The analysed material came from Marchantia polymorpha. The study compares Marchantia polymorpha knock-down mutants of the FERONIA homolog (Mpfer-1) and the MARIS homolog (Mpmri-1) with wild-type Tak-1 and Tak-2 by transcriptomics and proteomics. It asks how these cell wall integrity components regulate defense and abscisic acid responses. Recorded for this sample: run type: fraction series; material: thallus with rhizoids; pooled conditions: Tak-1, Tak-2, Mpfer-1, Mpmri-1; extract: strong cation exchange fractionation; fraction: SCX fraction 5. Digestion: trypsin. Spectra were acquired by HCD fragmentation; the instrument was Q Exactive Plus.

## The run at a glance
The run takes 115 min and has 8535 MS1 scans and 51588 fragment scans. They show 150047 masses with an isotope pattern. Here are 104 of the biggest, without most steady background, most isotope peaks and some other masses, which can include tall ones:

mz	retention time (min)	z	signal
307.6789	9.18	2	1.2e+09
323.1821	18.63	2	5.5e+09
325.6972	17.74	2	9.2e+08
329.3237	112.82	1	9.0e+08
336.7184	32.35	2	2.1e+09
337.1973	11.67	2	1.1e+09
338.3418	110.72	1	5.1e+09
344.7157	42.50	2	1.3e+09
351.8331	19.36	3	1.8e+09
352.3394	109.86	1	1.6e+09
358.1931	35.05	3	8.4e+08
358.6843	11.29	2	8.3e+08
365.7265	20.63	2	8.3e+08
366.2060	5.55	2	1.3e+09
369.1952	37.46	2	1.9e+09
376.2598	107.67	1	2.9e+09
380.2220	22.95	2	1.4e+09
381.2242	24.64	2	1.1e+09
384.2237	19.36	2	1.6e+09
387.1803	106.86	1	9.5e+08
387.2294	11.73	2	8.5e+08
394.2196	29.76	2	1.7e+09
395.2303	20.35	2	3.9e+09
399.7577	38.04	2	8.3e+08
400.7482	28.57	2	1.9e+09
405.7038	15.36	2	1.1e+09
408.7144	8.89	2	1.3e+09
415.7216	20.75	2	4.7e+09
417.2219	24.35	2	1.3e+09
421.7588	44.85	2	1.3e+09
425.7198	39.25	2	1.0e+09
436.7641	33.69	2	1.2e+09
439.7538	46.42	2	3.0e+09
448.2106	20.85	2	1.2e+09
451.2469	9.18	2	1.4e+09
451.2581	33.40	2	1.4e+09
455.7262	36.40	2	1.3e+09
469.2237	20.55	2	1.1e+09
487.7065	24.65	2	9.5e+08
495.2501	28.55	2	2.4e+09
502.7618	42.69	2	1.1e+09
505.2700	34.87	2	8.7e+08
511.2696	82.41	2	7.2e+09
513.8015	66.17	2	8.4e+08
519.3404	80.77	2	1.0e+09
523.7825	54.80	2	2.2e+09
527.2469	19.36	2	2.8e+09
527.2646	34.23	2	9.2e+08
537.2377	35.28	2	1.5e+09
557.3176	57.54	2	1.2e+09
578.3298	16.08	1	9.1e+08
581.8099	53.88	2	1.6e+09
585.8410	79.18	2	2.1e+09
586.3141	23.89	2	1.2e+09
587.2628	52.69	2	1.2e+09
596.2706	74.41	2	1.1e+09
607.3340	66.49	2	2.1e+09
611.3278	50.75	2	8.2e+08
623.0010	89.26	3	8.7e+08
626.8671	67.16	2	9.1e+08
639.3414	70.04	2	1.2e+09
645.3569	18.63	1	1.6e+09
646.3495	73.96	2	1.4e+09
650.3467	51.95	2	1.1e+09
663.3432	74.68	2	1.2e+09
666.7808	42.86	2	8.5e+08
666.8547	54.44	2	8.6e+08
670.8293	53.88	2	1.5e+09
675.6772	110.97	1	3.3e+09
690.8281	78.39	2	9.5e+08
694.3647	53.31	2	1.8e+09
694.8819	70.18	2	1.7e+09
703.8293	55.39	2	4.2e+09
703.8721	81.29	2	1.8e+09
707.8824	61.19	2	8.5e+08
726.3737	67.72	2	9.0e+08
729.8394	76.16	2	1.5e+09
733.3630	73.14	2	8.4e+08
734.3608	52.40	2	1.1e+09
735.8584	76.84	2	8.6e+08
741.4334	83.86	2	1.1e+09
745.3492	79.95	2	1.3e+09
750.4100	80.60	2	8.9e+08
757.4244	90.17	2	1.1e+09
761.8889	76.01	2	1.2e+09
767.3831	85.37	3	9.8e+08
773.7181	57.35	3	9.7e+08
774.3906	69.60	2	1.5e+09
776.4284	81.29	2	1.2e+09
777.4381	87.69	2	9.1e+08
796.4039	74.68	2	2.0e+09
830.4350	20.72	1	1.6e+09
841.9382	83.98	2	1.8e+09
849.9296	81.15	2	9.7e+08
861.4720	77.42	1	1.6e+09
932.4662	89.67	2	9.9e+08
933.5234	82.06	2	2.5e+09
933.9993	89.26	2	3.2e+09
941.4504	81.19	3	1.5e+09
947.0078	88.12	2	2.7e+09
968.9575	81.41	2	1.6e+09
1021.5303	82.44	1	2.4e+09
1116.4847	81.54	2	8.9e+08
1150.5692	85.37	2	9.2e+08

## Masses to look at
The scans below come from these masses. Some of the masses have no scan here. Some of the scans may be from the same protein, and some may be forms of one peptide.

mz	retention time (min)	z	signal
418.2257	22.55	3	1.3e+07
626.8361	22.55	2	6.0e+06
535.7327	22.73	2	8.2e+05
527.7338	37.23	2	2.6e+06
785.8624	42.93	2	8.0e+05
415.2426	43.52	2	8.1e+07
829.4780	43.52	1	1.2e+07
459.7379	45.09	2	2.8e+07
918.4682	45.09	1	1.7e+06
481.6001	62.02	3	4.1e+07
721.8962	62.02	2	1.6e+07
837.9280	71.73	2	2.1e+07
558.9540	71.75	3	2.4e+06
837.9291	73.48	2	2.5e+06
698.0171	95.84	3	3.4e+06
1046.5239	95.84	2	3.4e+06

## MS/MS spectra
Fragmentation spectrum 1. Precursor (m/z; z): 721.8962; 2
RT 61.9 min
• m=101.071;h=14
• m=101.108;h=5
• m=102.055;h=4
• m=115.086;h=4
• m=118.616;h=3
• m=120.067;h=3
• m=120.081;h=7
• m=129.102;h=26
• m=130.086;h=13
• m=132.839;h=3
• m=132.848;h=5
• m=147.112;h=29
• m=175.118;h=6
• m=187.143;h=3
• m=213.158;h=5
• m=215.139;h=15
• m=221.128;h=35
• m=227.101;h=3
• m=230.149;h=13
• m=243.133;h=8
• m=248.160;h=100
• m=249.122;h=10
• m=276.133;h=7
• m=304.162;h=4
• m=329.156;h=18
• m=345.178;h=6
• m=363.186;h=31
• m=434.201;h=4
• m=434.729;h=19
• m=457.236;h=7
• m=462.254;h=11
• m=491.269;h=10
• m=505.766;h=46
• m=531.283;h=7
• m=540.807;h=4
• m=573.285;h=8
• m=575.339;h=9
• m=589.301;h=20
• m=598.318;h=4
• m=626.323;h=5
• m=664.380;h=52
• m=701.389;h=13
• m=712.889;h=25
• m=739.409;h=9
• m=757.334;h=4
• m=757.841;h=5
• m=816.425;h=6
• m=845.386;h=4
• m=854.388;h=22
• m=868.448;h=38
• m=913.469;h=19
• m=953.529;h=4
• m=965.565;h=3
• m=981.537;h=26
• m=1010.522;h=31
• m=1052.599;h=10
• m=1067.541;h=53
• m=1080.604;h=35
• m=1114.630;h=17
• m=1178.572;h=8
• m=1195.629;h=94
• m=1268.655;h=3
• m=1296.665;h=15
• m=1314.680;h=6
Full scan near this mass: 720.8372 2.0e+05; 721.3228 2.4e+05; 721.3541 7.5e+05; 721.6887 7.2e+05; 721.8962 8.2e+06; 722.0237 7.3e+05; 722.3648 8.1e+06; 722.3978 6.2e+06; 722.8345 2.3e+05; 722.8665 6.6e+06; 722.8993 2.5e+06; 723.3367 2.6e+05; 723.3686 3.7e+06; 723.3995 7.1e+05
Likeliest peptide: DGRPVTIELVDTK (firm, 99%)
Matched peaks: immonium K (101.108); immonium E (102.055); y1-H2O (129.102); y1-NH3 (130.086); y1 (147.112); int TI-CO (187.143); int LV (213.158); int TI (215.139); y2-H2O (230.149); int IE (243.133); y2 (248.160); b3 (329.156); y3-H2O (345.178); y3 (363.186); b8++ (434.729); y4 (462.254); b9++ (491.269); b10++ (540.807); y5 (575.339); b11++ (598.318); b6 (626.323); y12++ (664.380); parent-H2O++ (712.889); b7 (739.409); b8 (868.448); b9 (981.537); a10 (1052.599); b10 (1080.604); y10 (1114.630); b11 (1195.629); b12 (1296.665)

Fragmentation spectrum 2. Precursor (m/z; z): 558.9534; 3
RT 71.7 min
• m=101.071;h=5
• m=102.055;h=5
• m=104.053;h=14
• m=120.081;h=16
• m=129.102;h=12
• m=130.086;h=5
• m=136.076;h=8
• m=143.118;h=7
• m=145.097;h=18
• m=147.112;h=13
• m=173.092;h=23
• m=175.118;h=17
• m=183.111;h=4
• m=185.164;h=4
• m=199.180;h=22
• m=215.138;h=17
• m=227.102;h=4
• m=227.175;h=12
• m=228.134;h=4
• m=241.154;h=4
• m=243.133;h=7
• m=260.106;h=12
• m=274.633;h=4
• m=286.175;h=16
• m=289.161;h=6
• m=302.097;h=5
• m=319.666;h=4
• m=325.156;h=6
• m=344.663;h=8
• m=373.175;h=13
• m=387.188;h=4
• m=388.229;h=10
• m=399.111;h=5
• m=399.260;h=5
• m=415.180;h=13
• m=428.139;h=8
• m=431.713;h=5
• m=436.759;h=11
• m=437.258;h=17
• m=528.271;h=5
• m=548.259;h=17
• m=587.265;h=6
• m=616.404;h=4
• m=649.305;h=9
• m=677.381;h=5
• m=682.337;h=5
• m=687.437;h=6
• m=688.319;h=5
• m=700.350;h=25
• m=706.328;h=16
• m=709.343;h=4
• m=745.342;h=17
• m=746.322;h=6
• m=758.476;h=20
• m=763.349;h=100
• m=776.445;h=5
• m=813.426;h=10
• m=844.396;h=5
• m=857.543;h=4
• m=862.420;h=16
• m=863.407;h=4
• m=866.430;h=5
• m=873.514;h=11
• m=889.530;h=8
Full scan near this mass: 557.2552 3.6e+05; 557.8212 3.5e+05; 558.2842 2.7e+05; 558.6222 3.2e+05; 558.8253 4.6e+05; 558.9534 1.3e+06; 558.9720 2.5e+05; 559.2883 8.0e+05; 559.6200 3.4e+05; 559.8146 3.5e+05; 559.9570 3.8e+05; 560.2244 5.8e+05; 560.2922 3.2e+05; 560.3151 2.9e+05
Likeliest peptide: TAIIEGDIVGGTC[Carbamidomethyl]VNR (firm, 99%)
Matched peaks: immonium E (102.055); a2 (145.097); b2 (173.092); y1 (175.118); int II-CO (199.180); int IE-CO (215.138); int II (227.175); int IE (243.133); int C[Carbamidomethyl]V (260.106); y4++ (274.633); b3 (286.175); y2 (289.161); int EGD (302.097); y5++ (325.156); y6-H2O++ (344.663); y7-H2O++ (373.175); y3 (388.229); b4 (399.260); int IEGD (415.180); y8++ (431.713); y4 (548.259); y5 (649.305); b7-H2O (682.337); y6-H2O (688.319); b7 (700.350); y6 (706.328); y7-H2O (745.342); y7-NH3 (746.322); y7 (763.349); b8 (813.426); y8 (862.420)

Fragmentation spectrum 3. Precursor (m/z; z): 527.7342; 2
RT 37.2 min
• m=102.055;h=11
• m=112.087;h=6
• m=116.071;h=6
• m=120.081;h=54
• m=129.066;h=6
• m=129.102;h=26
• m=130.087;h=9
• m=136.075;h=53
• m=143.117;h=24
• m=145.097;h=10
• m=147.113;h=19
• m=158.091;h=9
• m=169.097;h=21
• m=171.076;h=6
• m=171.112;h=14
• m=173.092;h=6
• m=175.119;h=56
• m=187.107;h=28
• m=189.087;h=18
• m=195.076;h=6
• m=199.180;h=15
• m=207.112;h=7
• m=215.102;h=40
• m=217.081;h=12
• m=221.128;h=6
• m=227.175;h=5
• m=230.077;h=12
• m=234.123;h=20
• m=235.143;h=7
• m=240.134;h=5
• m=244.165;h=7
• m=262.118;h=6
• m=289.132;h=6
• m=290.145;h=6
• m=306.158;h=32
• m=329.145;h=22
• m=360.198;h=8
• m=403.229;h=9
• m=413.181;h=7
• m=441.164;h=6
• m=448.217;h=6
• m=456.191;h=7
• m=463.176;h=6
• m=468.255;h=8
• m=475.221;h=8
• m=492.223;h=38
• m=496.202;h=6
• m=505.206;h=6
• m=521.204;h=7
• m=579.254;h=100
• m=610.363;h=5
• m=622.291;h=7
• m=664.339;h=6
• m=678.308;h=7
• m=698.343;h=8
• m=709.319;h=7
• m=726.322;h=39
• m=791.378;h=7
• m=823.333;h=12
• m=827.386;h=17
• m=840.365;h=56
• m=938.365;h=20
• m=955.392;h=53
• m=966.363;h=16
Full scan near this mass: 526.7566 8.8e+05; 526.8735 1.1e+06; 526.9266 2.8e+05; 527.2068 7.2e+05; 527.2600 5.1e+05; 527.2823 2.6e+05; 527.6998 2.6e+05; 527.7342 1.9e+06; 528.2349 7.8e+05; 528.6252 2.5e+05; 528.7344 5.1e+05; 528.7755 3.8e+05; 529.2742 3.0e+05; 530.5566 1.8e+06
Likeliest peptide: VDNFSGEMR (firm, 99%)
Matched peaks: immonium E (102.055); immonium R-NH3 (112.087); immonium F (120.081); y1-NH3 (158.091); y1 (175.119); a2 (187.107); b2 (215.102); int DN (230.077); int NF-CO (234.123); int NF (262.118); y2-NH3 (289.132); y2 (306.158); b3 (329.145); y4 (492.223); y5 (579.254); y6 (726.322); y7-NH3 (823.333); y7 (840.365); y8-NH3 (938.365); y8 (955.392)

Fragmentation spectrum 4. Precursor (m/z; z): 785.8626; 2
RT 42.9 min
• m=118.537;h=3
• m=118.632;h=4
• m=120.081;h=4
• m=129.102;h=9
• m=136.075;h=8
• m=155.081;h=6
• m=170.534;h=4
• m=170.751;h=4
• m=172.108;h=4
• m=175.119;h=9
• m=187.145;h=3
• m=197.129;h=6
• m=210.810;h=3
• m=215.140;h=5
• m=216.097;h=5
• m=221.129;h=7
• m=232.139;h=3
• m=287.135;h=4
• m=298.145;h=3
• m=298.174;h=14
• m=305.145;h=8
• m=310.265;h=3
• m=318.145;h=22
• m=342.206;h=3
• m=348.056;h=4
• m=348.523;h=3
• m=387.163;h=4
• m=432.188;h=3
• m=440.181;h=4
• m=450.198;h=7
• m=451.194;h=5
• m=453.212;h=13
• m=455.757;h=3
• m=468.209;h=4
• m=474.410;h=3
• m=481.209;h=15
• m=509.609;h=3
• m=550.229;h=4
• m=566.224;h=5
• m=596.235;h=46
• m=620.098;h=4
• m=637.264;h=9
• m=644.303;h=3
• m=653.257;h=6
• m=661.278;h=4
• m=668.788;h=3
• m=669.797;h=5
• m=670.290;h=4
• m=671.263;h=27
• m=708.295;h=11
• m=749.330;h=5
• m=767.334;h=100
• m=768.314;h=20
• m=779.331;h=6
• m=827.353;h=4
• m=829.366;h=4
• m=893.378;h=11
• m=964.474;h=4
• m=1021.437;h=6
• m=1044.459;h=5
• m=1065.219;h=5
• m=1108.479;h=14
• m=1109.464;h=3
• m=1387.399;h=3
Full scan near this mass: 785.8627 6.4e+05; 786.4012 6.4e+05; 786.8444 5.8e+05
Likeliest peptide: LTTFSQNAAADM[Oxidation]ER (firm, 99%)
Matched peaks: immonium F (120.081); y1 (175.119); a2 (187.145); b2-H2O (197.129); b2 (215.140); y2-NH3 (287.135); b3-H2O (298.174); y3 (451.194); y4 (566.224); y5 (637.264); y6-CH4SO (644.303); y12-H2O++ (669.797); y12-NH3++ (670.290); y6 (708.295); y7 (779.331); y8 (893.378); y9 (1021.437); y10 (1108.479)

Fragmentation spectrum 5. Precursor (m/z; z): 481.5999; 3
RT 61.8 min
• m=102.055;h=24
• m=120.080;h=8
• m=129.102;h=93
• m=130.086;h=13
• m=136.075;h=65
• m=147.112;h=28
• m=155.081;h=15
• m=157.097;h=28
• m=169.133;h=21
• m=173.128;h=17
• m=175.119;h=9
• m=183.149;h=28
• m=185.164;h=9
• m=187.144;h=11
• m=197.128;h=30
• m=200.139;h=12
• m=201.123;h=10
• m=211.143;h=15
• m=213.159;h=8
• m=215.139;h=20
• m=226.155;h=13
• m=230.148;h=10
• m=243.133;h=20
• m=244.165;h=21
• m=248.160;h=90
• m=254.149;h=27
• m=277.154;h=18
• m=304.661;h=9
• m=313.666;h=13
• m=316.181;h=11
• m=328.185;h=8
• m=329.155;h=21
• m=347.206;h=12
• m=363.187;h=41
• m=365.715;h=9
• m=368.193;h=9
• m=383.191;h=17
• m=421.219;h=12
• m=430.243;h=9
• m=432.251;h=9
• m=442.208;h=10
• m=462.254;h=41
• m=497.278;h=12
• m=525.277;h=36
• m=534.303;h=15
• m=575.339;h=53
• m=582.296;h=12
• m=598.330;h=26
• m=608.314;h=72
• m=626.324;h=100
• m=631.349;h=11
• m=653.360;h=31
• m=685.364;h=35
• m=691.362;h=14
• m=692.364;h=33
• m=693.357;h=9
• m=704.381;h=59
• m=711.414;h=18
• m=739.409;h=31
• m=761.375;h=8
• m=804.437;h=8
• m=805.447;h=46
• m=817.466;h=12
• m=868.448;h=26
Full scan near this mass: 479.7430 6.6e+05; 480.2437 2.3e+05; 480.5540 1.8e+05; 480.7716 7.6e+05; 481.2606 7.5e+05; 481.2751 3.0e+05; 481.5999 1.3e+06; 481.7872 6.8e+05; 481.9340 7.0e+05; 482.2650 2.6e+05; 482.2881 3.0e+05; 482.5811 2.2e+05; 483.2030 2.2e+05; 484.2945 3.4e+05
The same neutral mass as scan 1, in a different charge state and at about the same time. Shared peaks include that scan's b6, b7, b8, y1, y2, y3, y4 and y5.
Likeliest peptide: DGRPVTIELVDTK (firm, 99%)
Matched peaks: immonium E (102.055); y1-H2O (129.102); y1-NH3 (130.086); y1 (147.112); int PV-CO (169.133); int VT-CO (173.128); int LV-CO (185.164); int TI-CO (187.144); int PV (197.128); int VT (201.123); int LV (213.159); int TI (215.139); y2-H2O (230.148); int IE (243.133); y2 (248.160); b6-H2O++ (304.661); b6++ (313.666); int LVD (328.185); b3 (329.155); y3 (363.187); y4 (462.254); a5 (497.278); b5 (525.277); y5 (575.339); a6 (598.330); b6-H2O (608.314); b6 (626.324); y6 (704.381); a7 (711.414); b7 (739.409); y7 (817.466); b8 (868.448)

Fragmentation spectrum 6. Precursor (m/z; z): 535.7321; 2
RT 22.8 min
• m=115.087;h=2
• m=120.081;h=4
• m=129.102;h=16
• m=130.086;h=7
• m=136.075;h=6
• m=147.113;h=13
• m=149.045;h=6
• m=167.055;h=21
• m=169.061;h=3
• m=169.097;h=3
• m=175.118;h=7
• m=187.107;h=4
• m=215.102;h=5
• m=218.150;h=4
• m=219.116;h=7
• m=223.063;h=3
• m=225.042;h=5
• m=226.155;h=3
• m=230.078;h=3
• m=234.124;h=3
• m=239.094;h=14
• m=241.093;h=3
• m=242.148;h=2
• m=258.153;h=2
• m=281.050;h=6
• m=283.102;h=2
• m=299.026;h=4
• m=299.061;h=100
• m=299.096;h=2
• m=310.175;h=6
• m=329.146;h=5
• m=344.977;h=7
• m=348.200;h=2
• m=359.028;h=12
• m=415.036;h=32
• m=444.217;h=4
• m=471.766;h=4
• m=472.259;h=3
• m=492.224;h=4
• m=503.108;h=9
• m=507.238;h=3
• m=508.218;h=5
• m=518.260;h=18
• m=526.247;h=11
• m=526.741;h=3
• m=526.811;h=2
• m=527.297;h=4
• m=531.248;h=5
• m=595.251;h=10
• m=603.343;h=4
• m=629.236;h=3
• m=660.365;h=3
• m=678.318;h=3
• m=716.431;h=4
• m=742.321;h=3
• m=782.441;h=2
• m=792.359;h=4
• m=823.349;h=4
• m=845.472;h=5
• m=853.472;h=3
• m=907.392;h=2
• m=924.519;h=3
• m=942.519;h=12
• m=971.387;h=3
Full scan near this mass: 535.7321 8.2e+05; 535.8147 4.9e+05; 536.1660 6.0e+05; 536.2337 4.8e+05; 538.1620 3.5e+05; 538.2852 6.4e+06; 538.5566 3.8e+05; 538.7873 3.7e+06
Relative to scan 3, the neutral mass is about 16.00 Da heavier. Shared peaks include scan 3's b2, b3 and y1. Moved by the same mass: that scan's y4 to 508.218, y5 to 595.251, y6 to 742.321, y8 to 971.387.
Likeliest peptide: VDNFSGEM[Oxidation]R (good, 90%)
Matched peaks: immonium F (120.081); y1 (175.118); a2 (187.107); b2 (215.102); b3 (329.146); y4-CH4SO (444.217); y4 (508.218); y5-CH4SO (531.248); y5 (595.251); y6-CH4SO (678.318); y6 (742.321); y7-CH4SO (792.359); y8-CH4SO (907.392); y8 (971.387)

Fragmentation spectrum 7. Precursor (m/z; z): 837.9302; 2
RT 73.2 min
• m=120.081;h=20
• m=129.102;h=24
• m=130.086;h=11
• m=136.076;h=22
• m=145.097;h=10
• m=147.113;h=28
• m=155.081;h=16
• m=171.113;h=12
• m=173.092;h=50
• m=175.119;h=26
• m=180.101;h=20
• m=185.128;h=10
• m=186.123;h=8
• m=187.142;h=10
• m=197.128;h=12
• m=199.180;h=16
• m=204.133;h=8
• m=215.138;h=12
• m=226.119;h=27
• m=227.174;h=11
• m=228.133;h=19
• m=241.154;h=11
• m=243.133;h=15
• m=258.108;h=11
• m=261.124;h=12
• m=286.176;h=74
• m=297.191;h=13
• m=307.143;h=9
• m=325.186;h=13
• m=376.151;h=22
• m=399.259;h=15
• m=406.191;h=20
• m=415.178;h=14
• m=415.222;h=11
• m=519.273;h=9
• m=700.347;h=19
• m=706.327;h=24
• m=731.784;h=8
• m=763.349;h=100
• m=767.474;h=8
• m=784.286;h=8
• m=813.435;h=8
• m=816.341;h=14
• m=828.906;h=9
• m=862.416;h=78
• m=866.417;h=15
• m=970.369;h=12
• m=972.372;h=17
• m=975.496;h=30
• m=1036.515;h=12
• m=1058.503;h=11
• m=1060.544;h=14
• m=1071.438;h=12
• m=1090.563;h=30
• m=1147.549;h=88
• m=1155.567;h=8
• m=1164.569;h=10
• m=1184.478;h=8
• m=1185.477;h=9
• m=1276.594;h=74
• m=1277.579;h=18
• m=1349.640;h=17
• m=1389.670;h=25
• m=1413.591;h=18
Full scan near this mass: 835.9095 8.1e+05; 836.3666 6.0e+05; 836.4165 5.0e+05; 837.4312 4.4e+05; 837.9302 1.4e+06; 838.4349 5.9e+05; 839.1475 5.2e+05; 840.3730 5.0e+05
The same neutral mass as scan 2, in a different charge state, but 2 min later. Recurring here: that scan's b3, b4, b7, b8, y1, y6, y7 and y8.
Likeliest peptide: TAIIEGDIVGGTC[Carbamidomethyl]VNR (firm, 99%)
Matched peaks: a2 (145.097); b2-H2O (155.081); b2 (173.092); y1 (175.119); int AI (185.128); int II-CO (199.180); int IE-CO (215.138); int II (227.174); int IE (243.133); b3 (286.176); b4 (399.259); int IEGD (415.178); b7 (700.347); y6 (706.327); y7 (763.349); b8 (813.435); y8 (862.416); y9 (975.496); y11 (1147.549); y12 (1276.594); y13 (1389.670)

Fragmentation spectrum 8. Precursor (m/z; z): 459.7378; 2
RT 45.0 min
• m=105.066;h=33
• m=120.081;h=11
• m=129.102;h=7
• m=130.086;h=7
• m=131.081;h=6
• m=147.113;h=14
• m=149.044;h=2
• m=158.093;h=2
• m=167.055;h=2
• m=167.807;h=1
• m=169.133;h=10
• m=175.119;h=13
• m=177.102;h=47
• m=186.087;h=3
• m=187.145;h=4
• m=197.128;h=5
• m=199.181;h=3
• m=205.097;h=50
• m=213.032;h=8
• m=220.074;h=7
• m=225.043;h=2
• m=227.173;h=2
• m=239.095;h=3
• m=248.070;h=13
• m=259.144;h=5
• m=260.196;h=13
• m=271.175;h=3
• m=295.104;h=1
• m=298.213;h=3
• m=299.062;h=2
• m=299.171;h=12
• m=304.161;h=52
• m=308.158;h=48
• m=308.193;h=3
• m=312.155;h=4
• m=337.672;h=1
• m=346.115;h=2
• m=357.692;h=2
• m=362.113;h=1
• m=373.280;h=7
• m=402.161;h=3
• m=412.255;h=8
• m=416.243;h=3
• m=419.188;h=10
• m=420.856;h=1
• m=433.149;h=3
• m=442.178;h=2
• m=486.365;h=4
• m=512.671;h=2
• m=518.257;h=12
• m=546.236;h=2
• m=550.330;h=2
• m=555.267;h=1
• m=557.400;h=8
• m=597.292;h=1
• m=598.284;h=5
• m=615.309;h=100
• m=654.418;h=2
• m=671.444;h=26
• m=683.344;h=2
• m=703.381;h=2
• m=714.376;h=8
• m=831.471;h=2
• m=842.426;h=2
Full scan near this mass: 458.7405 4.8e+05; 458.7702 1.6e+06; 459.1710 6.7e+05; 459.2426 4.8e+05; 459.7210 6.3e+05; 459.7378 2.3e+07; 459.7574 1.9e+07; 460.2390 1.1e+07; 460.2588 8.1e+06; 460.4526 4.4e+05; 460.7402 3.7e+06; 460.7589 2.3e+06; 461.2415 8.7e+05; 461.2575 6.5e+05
Likeliest peptide: GFVPVDER (firm, 99%)
Matched peaks: immonium F (120.081); y1-NH3 (158.093); int VP-CO (169.133); y1 (175.119); a2 (177.102); int VP (197.128); b2 (205.097); y5++ (308.158); int PVD (312.155); y6++ (357.692); y3-NH3 (402.161); y3 (419.188); y4 (518.257); y5-NH3 (598.284); b6 (615.309); y6 (714.376)

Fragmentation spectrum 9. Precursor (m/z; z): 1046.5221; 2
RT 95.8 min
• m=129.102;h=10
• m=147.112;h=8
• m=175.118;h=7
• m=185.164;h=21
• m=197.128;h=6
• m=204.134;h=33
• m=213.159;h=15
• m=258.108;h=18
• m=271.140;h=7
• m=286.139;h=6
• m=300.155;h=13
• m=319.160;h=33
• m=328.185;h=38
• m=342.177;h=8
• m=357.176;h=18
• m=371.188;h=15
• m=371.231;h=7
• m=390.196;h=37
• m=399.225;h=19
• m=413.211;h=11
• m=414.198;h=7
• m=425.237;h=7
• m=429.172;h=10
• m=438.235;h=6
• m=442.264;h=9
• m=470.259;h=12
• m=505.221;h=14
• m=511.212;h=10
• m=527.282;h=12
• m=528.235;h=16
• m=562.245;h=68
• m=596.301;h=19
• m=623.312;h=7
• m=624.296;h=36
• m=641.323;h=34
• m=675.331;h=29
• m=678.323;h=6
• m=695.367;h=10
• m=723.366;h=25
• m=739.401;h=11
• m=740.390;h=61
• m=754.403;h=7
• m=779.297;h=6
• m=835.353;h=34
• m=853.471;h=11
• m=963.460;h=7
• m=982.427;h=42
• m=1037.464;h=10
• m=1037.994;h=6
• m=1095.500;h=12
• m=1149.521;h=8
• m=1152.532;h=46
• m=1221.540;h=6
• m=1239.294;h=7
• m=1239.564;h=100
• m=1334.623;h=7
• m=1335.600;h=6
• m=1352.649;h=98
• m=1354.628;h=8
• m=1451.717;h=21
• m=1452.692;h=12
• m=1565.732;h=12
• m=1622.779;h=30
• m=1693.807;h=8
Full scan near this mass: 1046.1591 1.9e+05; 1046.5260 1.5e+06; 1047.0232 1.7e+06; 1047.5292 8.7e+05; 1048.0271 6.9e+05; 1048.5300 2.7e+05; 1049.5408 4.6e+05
Likeliest peptide: VLDAAGNVISGLFC[Carbamidomethyl]IGDAN[Deamidated]GK (firm, 99%)
Matched peaks: y1-H2O (129.102); y1 (147.112); a2 (185.164); y2 (204.134); b2 (213.159); int DAA (258.108); int GNV (271.140); int IGD (286.139); int LDA (300.155); y3 (319.160); b3 (328.185); int AGNV (342.177); int IGDA (357.176); int LDAA (371.188); a4 (371.231); y4 (390.196); b4 (399.225); a5 (442.264); b5 (470.259); y5 (505.221); b6 (527.282); y6 (562.245); b7-H2O (623.312); b7-NH3 (624.296); b7 (641.323); y7 (675.331); b8-NH3 (723.366); b8 (740.390); y8 (835.353); b9 (853.471); y9 (982.427); parent-NH3++ (1037.994); y10 (1095.500); y11 (1152.532); y12-H2O (1221.540); y12 (1239.564); y13-H2O (1334.623); y13 (1352.649); y14 (1451.717); y16 (1622.779); y17 (1693.807)

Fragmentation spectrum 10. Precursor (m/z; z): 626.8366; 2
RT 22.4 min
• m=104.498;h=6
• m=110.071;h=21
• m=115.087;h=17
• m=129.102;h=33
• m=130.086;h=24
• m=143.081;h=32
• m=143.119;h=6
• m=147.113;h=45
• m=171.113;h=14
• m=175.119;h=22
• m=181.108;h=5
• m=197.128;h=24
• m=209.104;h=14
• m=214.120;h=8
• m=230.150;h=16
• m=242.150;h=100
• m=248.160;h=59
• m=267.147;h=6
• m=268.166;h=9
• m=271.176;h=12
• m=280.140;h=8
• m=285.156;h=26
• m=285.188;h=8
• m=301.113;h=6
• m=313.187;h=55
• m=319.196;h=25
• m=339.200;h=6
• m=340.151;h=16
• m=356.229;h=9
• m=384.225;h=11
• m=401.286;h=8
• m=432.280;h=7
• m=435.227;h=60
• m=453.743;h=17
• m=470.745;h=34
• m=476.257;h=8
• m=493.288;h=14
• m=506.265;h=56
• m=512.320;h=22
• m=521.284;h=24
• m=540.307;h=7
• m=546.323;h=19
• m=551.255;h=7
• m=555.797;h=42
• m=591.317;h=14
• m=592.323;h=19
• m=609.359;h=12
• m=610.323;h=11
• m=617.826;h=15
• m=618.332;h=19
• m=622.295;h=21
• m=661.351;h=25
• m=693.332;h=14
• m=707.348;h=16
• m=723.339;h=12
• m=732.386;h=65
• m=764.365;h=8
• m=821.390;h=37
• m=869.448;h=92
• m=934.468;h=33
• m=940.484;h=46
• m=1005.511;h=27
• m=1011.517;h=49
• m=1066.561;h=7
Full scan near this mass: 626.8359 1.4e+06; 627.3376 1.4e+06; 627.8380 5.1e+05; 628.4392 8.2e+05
Likeliest peptide: AAVAAHADNLATK (firm, 99%)
Matched peaks: immonium H (110.071); a2 (115.087); y1-H2O (129.102); y1-NH3 (130.086); b2 (143.081); int AV-CO (143.119); y1 (147.113); int AV (171.113); int AH-CO (181.108); int AH (209.104); y2-H2O (230.150); b3 (242.150); y2 (248.160); int AAH (280.140); int ADN (301.113); b4 (313.187); y3 (319.196); a5 (356.229); b5 (384.225); y4 (432.280); y8++ (435.227); y9++ (470.745); a6 (493.288); y10++ (506.265); b6 (521.284); y5 (546.323); y11++ (555.797); y12++ (591.317); b7 (592.323); parent-H2O++ (617.826); parent-H2O++ M+1 (618.332); y6 (661.351); b8 (707.348); y7 (732.386); b9 (821.390); y8 (869.448); b10 (934.468); y9 (940.484); b11 (1005.511); y10 (1011.517)

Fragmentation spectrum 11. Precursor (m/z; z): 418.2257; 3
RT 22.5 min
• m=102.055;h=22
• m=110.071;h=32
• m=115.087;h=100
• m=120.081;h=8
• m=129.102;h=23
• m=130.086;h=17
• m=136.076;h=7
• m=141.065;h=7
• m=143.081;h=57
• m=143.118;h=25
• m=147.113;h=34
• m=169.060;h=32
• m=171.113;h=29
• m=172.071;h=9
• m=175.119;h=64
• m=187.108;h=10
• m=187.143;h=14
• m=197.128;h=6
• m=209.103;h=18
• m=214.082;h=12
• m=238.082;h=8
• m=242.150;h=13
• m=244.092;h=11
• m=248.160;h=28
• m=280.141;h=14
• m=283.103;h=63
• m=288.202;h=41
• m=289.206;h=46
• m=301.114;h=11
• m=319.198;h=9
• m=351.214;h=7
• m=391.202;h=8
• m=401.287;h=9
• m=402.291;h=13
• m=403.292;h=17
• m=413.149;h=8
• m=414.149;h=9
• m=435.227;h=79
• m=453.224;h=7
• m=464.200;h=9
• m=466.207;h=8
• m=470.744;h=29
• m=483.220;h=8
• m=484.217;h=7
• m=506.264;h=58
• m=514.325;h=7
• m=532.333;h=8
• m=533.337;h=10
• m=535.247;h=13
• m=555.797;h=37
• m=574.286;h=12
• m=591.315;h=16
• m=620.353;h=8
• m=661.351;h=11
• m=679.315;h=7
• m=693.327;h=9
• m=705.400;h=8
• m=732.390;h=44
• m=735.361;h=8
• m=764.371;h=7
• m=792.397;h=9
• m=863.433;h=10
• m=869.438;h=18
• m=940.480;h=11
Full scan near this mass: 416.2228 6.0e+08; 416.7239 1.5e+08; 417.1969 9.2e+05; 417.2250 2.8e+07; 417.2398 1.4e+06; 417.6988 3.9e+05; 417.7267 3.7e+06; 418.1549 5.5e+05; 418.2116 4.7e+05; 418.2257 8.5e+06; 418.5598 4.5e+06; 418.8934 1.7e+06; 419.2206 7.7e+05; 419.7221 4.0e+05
The same neutral mass as scan 10, at another charge and at about the same time. Recurring here: that scan's y7, y8, y8++, y9, y9++, y10++, y11++ and y12++.
Likeliest peptide: AAVAAHADNLATK (firm, 99%)
Matched peaks: immonium H (110.071); a2 (115.087); y1-H2O (129.102); y1-NH3 (130.086); b2 (143.081); int AV-CO (143.118); y1 (147.113); int AV (171.113); int AH (209.103); b3 (242.150); y2 (248.160); int AAH (280.141); int ADN (301.114); y3 (319.198); y8++ (435.227); y9++ (470.744); y10++ (506.264); y11++ (555.797); y12++ (591.315); y6 (661.351); y7 (732.390); y8 (869.438); y9 (940.480)

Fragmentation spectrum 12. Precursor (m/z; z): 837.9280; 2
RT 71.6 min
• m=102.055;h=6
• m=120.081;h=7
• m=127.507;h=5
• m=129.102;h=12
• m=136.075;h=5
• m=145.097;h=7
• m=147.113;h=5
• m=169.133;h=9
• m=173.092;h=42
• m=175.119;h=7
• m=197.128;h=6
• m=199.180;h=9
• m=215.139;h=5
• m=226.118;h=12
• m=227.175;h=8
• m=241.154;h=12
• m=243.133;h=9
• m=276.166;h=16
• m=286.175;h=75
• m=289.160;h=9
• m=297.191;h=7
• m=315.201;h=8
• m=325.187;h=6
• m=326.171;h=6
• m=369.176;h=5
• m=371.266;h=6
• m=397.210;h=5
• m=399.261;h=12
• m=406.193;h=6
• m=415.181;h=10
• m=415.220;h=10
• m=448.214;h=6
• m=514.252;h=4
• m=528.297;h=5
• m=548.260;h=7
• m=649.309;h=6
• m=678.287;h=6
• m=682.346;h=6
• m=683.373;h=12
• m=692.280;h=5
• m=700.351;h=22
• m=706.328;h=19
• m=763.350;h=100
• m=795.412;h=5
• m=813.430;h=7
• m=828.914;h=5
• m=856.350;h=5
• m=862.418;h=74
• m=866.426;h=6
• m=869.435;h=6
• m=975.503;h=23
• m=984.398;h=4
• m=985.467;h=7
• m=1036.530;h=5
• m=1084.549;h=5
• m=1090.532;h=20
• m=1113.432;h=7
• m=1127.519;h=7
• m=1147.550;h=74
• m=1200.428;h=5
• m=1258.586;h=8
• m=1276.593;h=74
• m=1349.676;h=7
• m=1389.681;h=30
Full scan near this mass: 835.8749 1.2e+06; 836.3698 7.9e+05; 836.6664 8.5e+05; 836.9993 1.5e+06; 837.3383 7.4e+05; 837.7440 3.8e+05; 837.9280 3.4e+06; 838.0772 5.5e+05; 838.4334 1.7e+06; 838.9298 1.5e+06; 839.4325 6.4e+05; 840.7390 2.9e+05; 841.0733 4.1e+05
The same neutral mass as scan 2, in a different charge state and at about the same time. Recurring here: that scan's b8, y1, y2, y4, y5, y6, y7 and y8.
Likeliest peptide: TAIIEGDIVGGTC[Carbamidomethyl]VNR (firm, 99%)
Matched peaks: immonium E (102.055); a2 (145.097); b2 (173.092); y1 (175.119); int II-CO (199.180); int IE-CO (215.139); int II (227.175); int IE (243.133); b3 (286.175); y2 (289.160); a4 (371.266); b4 (399.261); int IEGD (415.181); b5 (528.297); y4 (548.260); y5 (649.309); b7-H2O (682.346); b7 (700.351); y6 (706.328); y7 (763.350); b8 (813.430); parent-H2O++ (828.914); y8 (862.418); y9 (975.503); y10 (1090.532); y11 (1147.550); y12-H2O (1258.586); y12 (1276.593); y13 (1389.681)

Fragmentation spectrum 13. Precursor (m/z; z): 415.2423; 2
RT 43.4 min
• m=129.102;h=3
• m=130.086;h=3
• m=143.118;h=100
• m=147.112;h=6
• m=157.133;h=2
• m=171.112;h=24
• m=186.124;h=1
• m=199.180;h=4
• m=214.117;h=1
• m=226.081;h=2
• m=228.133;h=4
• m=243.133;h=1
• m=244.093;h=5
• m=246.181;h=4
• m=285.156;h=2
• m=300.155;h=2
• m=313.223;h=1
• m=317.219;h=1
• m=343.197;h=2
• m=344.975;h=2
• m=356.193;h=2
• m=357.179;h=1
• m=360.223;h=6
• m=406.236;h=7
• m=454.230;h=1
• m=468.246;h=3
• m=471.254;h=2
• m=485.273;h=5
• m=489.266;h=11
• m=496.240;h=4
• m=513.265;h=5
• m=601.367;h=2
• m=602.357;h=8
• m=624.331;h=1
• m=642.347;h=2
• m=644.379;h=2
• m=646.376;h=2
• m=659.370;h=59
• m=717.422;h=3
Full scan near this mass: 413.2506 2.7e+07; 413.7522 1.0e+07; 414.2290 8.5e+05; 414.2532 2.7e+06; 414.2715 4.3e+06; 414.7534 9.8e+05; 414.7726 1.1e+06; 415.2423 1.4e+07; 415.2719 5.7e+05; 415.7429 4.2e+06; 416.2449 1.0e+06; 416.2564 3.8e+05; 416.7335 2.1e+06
Likeliest peptide: GLGLENVK (good, 95%)
Matched peaks: y1-H2O (129.102); y1-NH3 (130.086); a2 (143.118); y1 (147.112); b2 (171.112); int NV-CO (186.124); int NV (214.117); int EN-H2O (226.081); b3 (228.133); int LE (243.133); int EN (244.093); y2 (246.181); int GLE (300.155); y3-NH3 (343.197); y3 (360.223); parent-H2O++ (406.236); y4-H2O (471.254); y4 (489.266); y6-NH3 (642.347); y6 (659.370)

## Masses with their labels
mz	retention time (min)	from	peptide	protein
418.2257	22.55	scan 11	AAVAAHADNLATK	Dihydrolipoyl dehydrogenase (A0A176VSI1)
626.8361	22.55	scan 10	AAVAAHADNLATK	Dihydrolipoyl dehydrogenase (A0A176VSI1)
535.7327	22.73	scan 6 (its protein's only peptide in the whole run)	VDNFSGEM[Oxidation]R	Vacuolar protein sorting-associated protein 62 (A0A176WL82) (rests on one peptide)
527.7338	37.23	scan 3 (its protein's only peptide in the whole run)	VDNFSGEMR	Vacuolar protein sorting-associated protein 62 (A0A176WL82) (rests on one peptide)
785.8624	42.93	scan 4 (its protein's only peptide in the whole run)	LTTFSQNAAADM[Oxidation]ER	C-terminal processing peptidase (A0A176VUJ2) (rests on one peptide)
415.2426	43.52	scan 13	GLGLENVK	Dihydrolipoyl dehydrogenase (A0A176VSI1)
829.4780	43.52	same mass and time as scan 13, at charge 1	GLGLENVK	Dihydrolipoyl dehydrogenase (A0A176VSI1)
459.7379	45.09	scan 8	GFVPVDER	Dihydrolipoyl dehydrogenase (A0A176VSI1)
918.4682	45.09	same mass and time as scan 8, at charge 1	GFVPVDER	Dihydrolipoyl dehydrogenase (A0A176VSI1)
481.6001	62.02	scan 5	DGRPVTIELVDTK	Dihydrolipoyl dehydrogenase (A0A176VSI1)
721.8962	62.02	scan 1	DGRPVTIELVDTK	Dihydrolipoyl dehydrogenase (A0A176VSI1)
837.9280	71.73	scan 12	TAIIEGDIVGGTC[Carbamidomethyl]VNR	Dihydrolipoyl dehydrogenase (A0A176VSI1)
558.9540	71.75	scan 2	TAIIEGDIVGGTC[Carbamidomethyl]VNR	Dihydrolipoyl dehydrogenase (A0A176VSI1)
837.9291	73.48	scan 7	TAIIEGDIVGGTC[Carbamidomethyl]VNR	Dihydrolipoyl dehydrogenase (A0A176VSI1)
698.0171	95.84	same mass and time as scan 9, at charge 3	VLDAAGNVISGLFC[Carbamidomethyl]IGDAN[Deamidated]GK	Dihydrolipoyl dehydrogenase (A0A176VSI1)
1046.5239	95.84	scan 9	VLDAAGNVISGLFC[Carbamidomethyl]IGDAN[Deamidated]GK	Dihydrolipoyl dehydrogenase (A0A176VSI1)

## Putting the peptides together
- Scans 1, 2, 5, 7, 8, 9, 10, 11, 12 and 13: 6 peptides of Dihydrolipoyl dehydrogenase (AXG93_369s1030, A0A176VSI1). These scans cover residues 118-133, 172-184, 337-349, 374-381, 387-394 and 397-417 of its 580 residues.